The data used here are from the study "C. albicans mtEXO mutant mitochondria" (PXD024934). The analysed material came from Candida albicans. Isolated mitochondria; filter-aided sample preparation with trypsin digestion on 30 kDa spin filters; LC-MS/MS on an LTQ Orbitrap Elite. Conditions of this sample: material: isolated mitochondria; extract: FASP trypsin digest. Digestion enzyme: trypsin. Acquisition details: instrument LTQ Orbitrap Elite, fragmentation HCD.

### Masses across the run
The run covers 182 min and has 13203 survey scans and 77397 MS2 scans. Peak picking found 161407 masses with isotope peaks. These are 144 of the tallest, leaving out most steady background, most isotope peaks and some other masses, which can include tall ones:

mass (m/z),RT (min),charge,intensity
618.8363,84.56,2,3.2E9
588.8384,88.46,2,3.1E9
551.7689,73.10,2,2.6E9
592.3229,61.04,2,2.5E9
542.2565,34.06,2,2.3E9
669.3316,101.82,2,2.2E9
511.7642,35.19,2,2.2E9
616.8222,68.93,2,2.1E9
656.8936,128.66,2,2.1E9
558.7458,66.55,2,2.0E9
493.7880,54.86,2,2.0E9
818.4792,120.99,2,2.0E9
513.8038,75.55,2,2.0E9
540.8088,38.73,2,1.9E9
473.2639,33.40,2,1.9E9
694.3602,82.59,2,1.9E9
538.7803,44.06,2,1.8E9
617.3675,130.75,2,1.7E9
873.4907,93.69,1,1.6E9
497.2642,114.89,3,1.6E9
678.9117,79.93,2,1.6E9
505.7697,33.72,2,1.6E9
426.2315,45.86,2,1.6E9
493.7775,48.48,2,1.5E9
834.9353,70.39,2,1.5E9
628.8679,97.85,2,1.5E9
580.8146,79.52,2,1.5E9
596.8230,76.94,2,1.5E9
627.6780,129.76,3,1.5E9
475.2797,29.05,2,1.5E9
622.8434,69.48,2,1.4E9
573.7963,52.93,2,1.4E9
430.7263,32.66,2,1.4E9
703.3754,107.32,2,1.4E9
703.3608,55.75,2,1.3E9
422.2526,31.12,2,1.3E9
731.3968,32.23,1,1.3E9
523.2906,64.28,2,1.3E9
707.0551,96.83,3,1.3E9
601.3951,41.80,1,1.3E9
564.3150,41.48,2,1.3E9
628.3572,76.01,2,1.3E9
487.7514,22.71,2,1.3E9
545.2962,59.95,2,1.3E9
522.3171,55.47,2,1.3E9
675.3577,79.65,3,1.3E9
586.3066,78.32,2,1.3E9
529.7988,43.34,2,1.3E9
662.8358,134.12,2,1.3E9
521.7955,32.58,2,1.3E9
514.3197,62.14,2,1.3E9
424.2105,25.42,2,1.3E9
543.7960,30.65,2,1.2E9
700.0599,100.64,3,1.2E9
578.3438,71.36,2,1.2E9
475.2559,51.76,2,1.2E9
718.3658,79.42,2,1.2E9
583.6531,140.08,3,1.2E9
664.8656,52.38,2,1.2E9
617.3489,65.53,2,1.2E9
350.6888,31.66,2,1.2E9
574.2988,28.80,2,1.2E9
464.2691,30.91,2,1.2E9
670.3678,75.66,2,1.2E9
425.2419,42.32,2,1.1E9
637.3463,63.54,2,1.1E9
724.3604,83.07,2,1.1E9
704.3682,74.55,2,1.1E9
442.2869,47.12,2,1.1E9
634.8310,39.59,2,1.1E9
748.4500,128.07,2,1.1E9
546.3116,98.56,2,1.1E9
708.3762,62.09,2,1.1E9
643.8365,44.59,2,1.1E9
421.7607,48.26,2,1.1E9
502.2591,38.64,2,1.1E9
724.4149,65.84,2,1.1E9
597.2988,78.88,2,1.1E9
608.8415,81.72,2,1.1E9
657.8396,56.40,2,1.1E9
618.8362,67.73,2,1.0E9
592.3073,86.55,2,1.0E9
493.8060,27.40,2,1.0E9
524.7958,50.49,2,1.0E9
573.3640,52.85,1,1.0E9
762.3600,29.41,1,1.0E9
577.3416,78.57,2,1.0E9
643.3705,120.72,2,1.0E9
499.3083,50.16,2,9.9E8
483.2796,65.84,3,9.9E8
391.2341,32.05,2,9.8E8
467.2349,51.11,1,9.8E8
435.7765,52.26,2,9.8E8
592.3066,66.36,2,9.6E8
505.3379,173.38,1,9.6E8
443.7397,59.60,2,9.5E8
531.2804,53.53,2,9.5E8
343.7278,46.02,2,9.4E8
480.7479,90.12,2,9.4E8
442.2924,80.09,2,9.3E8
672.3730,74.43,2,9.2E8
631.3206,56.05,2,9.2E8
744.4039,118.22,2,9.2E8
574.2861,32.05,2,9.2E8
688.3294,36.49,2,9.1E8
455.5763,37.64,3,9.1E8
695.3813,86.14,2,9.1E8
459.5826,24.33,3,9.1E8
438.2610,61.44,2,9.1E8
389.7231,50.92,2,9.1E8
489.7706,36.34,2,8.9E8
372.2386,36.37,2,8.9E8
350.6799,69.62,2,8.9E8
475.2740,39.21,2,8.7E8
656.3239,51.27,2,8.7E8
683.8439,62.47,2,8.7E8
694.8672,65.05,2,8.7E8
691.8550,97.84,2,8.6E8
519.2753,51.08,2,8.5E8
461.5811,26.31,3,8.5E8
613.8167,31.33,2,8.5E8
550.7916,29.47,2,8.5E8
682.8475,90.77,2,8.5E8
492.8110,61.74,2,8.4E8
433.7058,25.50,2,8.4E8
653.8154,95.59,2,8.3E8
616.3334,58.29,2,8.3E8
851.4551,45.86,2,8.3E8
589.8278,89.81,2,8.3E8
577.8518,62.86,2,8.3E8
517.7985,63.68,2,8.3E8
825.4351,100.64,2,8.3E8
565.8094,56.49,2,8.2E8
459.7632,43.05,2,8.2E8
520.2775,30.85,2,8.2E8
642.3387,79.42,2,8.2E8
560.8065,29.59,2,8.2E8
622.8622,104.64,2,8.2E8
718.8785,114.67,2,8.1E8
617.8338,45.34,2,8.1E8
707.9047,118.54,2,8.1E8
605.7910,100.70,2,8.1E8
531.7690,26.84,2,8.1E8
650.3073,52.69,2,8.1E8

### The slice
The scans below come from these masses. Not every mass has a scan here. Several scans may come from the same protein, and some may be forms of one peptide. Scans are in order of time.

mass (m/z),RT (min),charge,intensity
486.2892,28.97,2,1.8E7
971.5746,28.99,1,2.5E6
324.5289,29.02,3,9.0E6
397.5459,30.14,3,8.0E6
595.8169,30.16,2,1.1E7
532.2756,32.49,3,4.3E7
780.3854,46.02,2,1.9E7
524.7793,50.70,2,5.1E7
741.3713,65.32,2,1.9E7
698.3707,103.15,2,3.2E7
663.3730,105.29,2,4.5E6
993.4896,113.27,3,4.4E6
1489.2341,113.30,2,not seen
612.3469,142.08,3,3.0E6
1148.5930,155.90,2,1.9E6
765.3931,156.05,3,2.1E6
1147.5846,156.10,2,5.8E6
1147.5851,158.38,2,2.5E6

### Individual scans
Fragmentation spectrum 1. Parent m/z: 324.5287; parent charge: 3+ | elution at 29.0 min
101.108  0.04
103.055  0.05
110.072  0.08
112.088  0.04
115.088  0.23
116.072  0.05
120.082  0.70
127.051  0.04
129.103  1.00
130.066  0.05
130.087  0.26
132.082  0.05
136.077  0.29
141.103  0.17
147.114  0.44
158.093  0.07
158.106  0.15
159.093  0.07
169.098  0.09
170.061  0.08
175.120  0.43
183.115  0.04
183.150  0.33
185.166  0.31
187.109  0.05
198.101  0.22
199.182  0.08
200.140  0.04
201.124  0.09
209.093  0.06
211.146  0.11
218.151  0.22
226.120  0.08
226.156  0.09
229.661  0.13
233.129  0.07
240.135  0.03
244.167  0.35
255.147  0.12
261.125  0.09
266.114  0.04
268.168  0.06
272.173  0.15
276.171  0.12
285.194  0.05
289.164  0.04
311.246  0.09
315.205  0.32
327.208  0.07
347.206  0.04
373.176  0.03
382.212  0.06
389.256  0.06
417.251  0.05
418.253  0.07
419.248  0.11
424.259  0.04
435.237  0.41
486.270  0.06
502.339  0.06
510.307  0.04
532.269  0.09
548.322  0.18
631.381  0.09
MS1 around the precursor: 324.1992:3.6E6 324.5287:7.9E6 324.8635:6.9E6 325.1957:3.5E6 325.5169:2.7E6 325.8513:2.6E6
Explained peaks:
y1 147.114
y2 218.151
y3 315.205
y3(2+) 158.106
y5 486.270
b2 276.171
y1-H2O 129.103
y1-NH3 130.087
y2-H2O 200.140
y2-NH3 201.124
internal-PIG 268.168
internal-PIGN 382.212
immonium K 101.108
immonium F 120.082
Hits:
#1 FKPIGNPAK (very high)

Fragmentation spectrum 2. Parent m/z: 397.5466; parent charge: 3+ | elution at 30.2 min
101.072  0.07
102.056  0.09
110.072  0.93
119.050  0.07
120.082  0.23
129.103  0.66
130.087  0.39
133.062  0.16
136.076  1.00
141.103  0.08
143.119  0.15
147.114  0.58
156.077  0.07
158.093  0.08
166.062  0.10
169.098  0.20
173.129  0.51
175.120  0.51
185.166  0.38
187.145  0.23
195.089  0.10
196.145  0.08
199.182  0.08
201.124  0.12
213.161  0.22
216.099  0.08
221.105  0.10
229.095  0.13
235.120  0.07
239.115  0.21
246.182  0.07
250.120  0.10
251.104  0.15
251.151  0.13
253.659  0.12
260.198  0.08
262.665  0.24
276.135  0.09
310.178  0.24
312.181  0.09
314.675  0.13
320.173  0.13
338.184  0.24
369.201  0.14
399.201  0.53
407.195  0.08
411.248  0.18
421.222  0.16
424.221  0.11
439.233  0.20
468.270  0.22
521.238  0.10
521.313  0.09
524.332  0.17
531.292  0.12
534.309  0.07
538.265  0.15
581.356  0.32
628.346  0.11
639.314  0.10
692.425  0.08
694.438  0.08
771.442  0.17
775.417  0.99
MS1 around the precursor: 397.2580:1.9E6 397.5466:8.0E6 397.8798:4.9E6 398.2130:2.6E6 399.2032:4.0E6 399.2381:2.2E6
Explained peaks:
y1 147.114
y2 310.178
y3 424.221
y4 538.265
y5 639.314
b2 201.124
b3 338.184
b4 439.233
y1-H2O 129.103
y1-NH3 130.087
y3-NH3 407.195
y4-NH3 521.238
b3-H2O 320.173
b4-H2O 421.222
b5-H2O 534.309
a2 173.129
immonium H 110.072
immonium Y 136.076
Hits:
#1 SIHTLTNNYK (very high)
Another precursor seems to contribute: VLLVGHR, 2+, precursor 397.26. Ions: y1 175.120, b2 213.161, y2 312.181, y3 369.201, y4 468.270, y5 581.356, y6 694.438

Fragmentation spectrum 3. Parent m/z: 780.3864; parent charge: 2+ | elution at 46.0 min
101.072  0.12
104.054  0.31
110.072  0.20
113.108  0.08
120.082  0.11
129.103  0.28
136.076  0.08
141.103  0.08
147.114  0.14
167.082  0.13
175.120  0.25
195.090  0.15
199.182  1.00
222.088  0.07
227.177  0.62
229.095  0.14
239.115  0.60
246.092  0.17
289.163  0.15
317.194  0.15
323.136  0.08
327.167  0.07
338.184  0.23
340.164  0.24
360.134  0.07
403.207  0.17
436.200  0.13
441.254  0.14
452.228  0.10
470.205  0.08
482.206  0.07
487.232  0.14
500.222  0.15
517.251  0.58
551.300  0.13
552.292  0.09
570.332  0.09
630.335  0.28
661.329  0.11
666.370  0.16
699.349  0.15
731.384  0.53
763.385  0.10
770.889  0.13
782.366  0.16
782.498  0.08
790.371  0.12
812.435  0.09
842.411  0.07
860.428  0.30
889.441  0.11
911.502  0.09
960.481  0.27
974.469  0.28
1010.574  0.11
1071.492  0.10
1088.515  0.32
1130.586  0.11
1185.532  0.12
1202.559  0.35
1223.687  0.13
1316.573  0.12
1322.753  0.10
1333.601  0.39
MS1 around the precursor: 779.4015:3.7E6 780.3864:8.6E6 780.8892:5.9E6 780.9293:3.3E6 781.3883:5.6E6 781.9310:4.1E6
Explained peaks:
y1 175.120
y2 289.163
y3 403.207
y4 517.251
y5 630.335
y6 731.384
y7 860.428
y8 974.469
y9 1088.515
y10 1202.559
y11 1333.601
b2 227.177
y4-NH3 500.222
y7-H2O 842.411
y9-NH3 1071.492
y10-NH3 1185.532
y11-NH3 1316.573
a2 199.182
internal-NN 229.095
internal-MN 246.092
internal-MNN 360.134
immonium M 104.054
Hits:
#1 LIMNNNETINNNR (very high)

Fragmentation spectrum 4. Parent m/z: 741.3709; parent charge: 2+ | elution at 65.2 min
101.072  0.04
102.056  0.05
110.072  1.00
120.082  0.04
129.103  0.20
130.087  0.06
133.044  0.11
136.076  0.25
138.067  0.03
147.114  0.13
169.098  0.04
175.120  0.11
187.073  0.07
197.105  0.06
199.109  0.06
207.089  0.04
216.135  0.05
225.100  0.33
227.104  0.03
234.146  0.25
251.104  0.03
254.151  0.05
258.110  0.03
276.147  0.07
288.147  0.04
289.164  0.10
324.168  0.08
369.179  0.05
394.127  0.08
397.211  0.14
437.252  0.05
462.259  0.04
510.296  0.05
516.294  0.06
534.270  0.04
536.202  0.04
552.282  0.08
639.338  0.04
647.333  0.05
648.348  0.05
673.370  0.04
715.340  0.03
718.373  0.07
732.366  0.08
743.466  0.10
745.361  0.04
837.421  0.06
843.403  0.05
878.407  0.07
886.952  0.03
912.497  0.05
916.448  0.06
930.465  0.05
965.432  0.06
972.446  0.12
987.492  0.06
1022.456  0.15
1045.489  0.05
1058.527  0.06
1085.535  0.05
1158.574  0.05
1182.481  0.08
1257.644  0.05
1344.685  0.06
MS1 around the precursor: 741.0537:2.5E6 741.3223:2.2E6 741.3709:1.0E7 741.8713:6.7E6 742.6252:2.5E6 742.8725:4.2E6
Explained peaks:
y1 147.114
y2 234.146
y3 397.211
y4 510.296
y5 639.338
y7 930.465
y8 1045.489
y9 1158.574
y10 1257.644
y11 1344.685
b2 225.100
b3 324.168
b4 437.252
b5 552.282
b6 715.340
b7 843.403
b8 972.446
b9 1085.535
y1-H2O 129.103
y1-NH3 130.087
y2-H2O 216.135
b2-H2O 207.089
b5-H2O 534.270
a2 197.105
precursor-H2O(2+) 732.366
internal-YS 251.104
internal-QE 258.110
internal-DYQE 536.202
immonium Q 101.072
immonium E 102.056
immonium H 110.072
immonium Y 136.076
Hits:
#1 HSVIDYQEIYSK (very high)

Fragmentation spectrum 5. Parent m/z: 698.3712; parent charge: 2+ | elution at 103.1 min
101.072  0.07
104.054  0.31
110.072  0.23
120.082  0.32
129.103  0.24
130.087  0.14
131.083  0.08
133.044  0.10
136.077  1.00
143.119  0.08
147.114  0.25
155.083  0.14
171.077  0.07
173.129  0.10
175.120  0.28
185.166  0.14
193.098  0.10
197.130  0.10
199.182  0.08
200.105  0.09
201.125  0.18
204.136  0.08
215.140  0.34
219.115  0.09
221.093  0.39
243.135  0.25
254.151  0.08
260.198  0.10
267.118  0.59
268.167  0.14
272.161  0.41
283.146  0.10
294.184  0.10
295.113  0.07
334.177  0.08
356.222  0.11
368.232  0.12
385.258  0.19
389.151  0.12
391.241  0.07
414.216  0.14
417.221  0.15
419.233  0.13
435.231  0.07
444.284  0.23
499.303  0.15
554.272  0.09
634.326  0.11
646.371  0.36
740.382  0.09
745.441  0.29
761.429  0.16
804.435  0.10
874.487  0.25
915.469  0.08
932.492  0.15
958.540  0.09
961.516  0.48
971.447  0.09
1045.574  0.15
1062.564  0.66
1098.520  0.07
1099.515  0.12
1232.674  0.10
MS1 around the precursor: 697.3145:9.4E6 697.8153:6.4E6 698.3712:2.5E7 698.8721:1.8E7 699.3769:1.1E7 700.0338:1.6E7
Explained peaks:
y1 175.120
y3 385.258
y4 499.303
y5 646.371
y6 745.441
y7 874.487
y8 961.516
y9 1062.564
y11 1232.674
b2 221.093
b3 334.177
b4 435.231
y3-NH3 368.232
a2 193.098
internal-IT-H2O 197.130
internal-IT 215.140
internal-GIT-H2O 254.151
internal-GIT 272.161
immonium F 120.082
immonium Y 136.077
Hits:
#1 YGITSEVFNPIR (very high)

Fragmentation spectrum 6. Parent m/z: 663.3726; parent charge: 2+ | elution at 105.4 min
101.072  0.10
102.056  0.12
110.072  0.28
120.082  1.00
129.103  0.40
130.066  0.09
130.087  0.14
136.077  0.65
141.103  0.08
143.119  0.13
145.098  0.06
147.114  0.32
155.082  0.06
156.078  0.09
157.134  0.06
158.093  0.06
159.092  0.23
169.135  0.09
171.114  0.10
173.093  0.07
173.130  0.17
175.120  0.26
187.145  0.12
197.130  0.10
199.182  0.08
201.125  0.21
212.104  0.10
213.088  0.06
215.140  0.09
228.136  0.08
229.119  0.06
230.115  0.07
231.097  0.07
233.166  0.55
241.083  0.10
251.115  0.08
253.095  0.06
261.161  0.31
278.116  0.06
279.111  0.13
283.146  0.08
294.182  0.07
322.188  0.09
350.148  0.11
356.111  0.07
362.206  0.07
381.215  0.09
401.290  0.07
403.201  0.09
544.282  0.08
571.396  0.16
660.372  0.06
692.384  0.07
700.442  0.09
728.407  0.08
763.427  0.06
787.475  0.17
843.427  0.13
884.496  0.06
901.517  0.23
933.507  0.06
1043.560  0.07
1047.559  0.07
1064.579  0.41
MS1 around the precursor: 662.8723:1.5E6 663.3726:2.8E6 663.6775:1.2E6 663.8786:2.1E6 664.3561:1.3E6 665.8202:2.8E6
Explained peaks:
y1 175.120
y3 401.290
y5 571.396
y6 700.442
y7 787.475
y8 901.517
y9 1064.579
b2 261.161
y1-NH3 158.093
y8-NH3 884.496
y9-NH3 1047.559
a2 233.166
internal-GI-CO 143.119
internal-GI 171.114
internal-YN 278.116
immonium E 102.056
immonium F 120.082
immonium Y 136.077
Hits:
#1 LFYNSEGILLR with an M+1 precursor (very high)

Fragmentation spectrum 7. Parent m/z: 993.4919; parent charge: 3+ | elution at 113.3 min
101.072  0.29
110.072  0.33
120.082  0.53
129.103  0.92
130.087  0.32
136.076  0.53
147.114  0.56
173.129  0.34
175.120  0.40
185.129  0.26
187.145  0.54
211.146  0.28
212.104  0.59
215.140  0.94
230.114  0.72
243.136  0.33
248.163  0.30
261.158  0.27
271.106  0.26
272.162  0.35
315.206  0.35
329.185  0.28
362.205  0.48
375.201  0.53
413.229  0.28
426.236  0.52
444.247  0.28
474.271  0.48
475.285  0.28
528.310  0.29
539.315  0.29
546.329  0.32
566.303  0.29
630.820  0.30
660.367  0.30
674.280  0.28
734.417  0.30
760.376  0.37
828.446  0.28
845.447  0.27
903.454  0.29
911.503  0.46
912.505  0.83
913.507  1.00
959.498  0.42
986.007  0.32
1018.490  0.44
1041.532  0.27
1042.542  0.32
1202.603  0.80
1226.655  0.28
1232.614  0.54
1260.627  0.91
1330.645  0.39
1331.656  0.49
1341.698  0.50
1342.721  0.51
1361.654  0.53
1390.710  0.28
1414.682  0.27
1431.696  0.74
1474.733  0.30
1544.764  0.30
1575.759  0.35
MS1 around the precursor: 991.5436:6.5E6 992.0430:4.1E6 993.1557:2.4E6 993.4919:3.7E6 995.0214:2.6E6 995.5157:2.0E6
Explained peaks:
y1 147.114
y2 261.158
y3 375.201
y4 474.271
y6 734.417
y11 1260.627
y11(2+) 630.820
y12 1331.656
y1-H2O 129.103
y1-NH3 130.087
a2 173.129
immonium Q 101.072
immonium F 120.082
Hits:
#1 SISNSIIAIDNSSTDQAPDNEAFIVNNK with an M+1 precursor (high)

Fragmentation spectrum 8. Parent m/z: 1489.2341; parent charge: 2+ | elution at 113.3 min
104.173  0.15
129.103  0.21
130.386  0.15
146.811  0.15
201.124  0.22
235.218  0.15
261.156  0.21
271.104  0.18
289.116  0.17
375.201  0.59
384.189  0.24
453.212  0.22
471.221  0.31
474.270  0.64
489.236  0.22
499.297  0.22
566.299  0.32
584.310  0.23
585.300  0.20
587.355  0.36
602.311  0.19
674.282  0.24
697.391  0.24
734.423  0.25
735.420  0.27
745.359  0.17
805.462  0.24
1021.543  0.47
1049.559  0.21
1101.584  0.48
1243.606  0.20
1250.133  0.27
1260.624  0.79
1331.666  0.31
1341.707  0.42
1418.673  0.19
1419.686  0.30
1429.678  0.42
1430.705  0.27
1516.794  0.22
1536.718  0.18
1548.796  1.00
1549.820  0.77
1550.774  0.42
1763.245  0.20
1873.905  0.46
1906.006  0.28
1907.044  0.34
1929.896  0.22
Explained peaks:
y2 261.156
y3 375.201
y4 474.270
y5 587.355
y6 734.423
y7 805.462
y11 1260.624
y12 1331.666
b2 201.124
b5 489.236
b6 602.311
b19 1929.896
y1-H2O 129.103
y11-NH3 1243.606
b4-H2O 384.189
b5-H2O 471.221
b6-H2O 584.310
b7-H2O 697.391
internal-SNS-H2O 271.104
internal-SNS 289.116
internal-PDNEAF 674.282
Hits:
#1 SISNSIIAIDNSSTDQAPDNEAFIVNNK (high)

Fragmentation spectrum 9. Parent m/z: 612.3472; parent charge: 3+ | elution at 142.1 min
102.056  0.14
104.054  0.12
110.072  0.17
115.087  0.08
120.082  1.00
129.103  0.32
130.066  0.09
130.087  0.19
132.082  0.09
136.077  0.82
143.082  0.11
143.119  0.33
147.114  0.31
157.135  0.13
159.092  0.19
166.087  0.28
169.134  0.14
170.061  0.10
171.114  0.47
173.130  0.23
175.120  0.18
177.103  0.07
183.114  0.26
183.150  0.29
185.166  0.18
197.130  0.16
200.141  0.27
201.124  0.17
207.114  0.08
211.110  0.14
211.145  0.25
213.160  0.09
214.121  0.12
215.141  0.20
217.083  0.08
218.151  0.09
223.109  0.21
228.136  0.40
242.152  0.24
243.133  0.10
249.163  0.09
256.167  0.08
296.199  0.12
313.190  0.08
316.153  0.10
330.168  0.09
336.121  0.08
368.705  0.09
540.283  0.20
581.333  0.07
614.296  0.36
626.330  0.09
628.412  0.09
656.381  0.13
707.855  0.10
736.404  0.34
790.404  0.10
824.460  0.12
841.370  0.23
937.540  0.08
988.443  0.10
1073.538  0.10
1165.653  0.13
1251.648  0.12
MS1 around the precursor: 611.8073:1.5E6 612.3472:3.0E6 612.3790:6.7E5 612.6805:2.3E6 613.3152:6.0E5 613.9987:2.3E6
Explained peaks:
y1 147.114
y5 581.333
y7 824.460
y8 937.540
y10 1165.653
b2 228.136
y1-H2O 129.103
y1-NH3 130.087
b2-NH3 211.110
a2 200.141
internal-SID 316.153
internal-IES 330.168
immonium E 102.056
immonium F 120.082
Hits:
#1 LNIESIDLLDKFSSLK (high)

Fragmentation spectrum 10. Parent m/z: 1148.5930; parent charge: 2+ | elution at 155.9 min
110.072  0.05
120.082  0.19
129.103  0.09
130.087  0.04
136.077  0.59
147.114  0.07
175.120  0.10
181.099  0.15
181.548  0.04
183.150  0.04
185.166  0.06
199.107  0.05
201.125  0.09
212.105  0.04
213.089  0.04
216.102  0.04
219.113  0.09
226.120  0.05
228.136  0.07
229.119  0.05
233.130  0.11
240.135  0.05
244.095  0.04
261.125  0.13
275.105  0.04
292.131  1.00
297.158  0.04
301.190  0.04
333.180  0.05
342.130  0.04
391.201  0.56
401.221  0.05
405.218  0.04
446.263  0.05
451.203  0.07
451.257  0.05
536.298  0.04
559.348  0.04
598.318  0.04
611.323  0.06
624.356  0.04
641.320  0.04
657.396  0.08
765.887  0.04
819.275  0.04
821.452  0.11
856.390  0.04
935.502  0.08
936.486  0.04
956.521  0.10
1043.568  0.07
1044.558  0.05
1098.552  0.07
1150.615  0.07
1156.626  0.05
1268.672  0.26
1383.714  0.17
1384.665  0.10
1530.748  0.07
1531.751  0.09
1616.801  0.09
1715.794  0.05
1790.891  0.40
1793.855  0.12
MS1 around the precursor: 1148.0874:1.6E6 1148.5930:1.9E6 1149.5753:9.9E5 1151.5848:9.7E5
Explained peaks:
y1 175.120
y5 611.323
y7 821.452
y8 935.502
y9 1098.552
y11 1268.672
y12 1383.714
y13 1530.748
y13(2+) 765.887
y15 1790.891
b2 292.131
b3 391.201
b2-NH3 275.105
internal-IS 201.125
internal-NP 212.105
internal-QV 228.136
internal-PY-CO 233.130
internal-PY 261.125
immonium F 120.082
immonium Y 136.077
y13 13C 1531.751
Hits:
#1 YQVIPYFN(deam)GIYNPISSYVR with an M+2 precursor (high)

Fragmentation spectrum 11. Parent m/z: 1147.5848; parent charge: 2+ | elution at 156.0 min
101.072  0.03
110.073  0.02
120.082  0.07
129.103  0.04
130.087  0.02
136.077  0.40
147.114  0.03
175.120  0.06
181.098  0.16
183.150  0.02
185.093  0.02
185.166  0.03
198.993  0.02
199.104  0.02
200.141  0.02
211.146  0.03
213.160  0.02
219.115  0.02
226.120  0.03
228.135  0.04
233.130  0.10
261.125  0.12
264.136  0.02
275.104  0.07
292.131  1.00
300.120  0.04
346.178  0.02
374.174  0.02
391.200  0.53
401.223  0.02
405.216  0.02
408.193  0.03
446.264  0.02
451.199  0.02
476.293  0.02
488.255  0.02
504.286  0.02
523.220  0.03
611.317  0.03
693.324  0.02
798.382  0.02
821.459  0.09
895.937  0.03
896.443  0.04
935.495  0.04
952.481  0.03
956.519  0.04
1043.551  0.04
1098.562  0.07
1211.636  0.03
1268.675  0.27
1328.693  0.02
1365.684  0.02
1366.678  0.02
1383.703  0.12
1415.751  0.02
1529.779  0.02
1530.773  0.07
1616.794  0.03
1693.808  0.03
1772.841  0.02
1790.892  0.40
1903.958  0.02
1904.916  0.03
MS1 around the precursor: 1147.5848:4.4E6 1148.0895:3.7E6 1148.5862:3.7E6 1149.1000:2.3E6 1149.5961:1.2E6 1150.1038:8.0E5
Explained peaks:
y1 175.120
y5 611.317
y7 821.459
y8 935.495
y9 1098.562
y10 1211.636
y11 1268.675
y12 1383.703
y13 1530.773
y14 1693.808
y15 1790.892
y15(2+) 895.937
y16 1903.958
y16(2+) 952.481
b2 292.131
b3 391.200
b4 504.286
y12-H2O 1365.684
y12-NH3 1366.678
b2-NH3 275.104
b3-NH3 374.174
a2 264.136
a4 476.293
internal-IP-CO 183.150
internal-VI-CO 185.166
internal-QV-CO 200.141
internal-IP 211.146
internal-VI 213.160
internal-QV 228.135
internal-PY-CO 233.130
internal-PY 261.125
internal-PYF 408.193
internal-IYNP 488.255
internal-PYFN(deam) 523.220
internal-PYFN(deam)GI 693.324
immonium Q 101.072
immonium F 120.082
immonium Y 136.077
y15(2+) 13C 896.443
Hits:
#1 YQVIPYFN(deam)GIYNPISSYVR (very high)

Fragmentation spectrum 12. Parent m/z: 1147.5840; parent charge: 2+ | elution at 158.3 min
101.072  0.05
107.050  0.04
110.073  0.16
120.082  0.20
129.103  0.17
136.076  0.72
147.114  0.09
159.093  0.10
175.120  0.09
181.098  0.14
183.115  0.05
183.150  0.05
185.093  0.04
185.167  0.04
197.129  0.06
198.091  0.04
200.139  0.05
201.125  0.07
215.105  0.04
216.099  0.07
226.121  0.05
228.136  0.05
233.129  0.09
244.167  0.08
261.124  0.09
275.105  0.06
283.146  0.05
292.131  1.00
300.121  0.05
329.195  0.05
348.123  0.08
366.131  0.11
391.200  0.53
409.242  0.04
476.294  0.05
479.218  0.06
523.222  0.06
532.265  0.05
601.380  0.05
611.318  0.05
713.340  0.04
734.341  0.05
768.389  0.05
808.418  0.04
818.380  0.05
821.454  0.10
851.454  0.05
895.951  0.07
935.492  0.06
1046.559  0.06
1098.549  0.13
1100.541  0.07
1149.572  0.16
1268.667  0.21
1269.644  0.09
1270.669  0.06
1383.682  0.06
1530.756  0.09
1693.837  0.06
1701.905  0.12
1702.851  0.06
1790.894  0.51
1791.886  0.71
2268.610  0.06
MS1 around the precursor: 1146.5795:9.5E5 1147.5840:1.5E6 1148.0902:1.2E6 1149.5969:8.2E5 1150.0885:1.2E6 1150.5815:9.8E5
Same precursor as scan 11, but 2 min later. The peaks in common include that scan's y8, y9, y11, y12, y13, y14, y15 and y15(2+).
Explained peaks:
y1 175.120
y5 611.318
y7 821.454
y8 935.492
y9 1098.549
y11 1268.667
y12 1383.682
y13 1530.756
y14 1693.837
y15 1790.894
y15(2+) 895.951
b2 292.131
b3 391.200
b2-NH3 275.105
internal-IS-H2O 183.115
internal-QV-CO 200.139
internal-IS 201.125
internal-QV 228.136
internal-PY-CO 233.129
internal-PY 261.124
internal-PYFN(deam) 523.222
immonium Q 101.072
immonium F 120.082
immonium Y 136.076
y15 13C 1791.886
Hits:
#1 YQVIPYFN(deam)GIYNPISSYVR (very high)

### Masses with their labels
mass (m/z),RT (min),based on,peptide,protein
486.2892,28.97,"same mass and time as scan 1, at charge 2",FKPIGNPAK,Uncharacterized protein (A0A1D8PLS7)
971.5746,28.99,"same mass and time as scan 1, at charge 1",FKPIGNPAK,Uncharacterized protein (A0A1D8PLS7)
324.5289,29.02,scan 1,FKPIGNPAK,Uncharacterized protein (A0A1D8PLS7)
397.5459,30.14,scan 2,SIHTLTNNYK,Uncharacterized protein (A0A1D8PLS7)
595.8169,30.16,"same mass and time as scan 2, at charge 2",SIHTLTNNYK,Uncharacterized protein (A0A1D8PLS7)
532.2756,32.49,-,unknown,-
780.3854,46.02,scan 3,LIMNNNETINNNR,Uncharacterized protein (A0A1D8PLS7)
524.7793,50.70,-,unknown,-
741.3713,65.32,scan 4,HSVIDYQEIYSK,Uncharacterized protein (A0A1D8PLS7)
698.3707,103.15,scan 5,YGITSEVFNPIR,Uncharacterized protein (A0A1D8PLS7)
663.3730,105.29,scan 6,LFYNSEGILLR with an M+1 precursor,Uncharacterized protein (A0A1D8PLS7)
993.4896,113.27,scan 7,SISNSIIAIDNSSTDQAPDNEAFIVNNK with an M+1 precursor,Uncharacterized protein (A0A1D8PLS7)
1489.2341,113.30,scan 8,SISNSIIAIDNSSTDQAPDNEAFIVNNK,Uncharacterized protein (A0A1D8PLS7)
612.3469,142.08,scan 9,LNIESIDLLDKFSSLK,Uncharacterized protein (A0A1D8PLS7)
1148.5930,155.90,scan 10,YQVIPYFN(deam)GIYNPISSYVR with an M+2 precursor,Uncharacterized protein (A0A1D8PLS7)
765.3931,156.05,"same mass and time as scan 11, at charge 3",YQVIPYFN(deam)GIYNPISSYVR,Uncharacterized protein (A0A1D8PLS7)
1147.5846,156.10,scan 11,YQVIPYFN(deam)GIYNPISSYVR,Uncharacterized protein (A0A1D8PLS7)
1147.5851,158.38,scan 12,YQVIPYFN(deam)GIYNPISSYVR,Uncharacterized protein (A0A1D8PLS7)

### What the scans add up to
- Scans 1, 2, 3, 4, 5, 6, 7, 8, 9, 10, 11 and 12: 9 peptides of Uncharacterized protein (CAALFM_C403320WA, A0A1D8PLS7). These scans cover residues 64-72, 88-127, 175-190, 241-259, 268-279, 281-290, 324-334 and 348-360 of its 371 residues.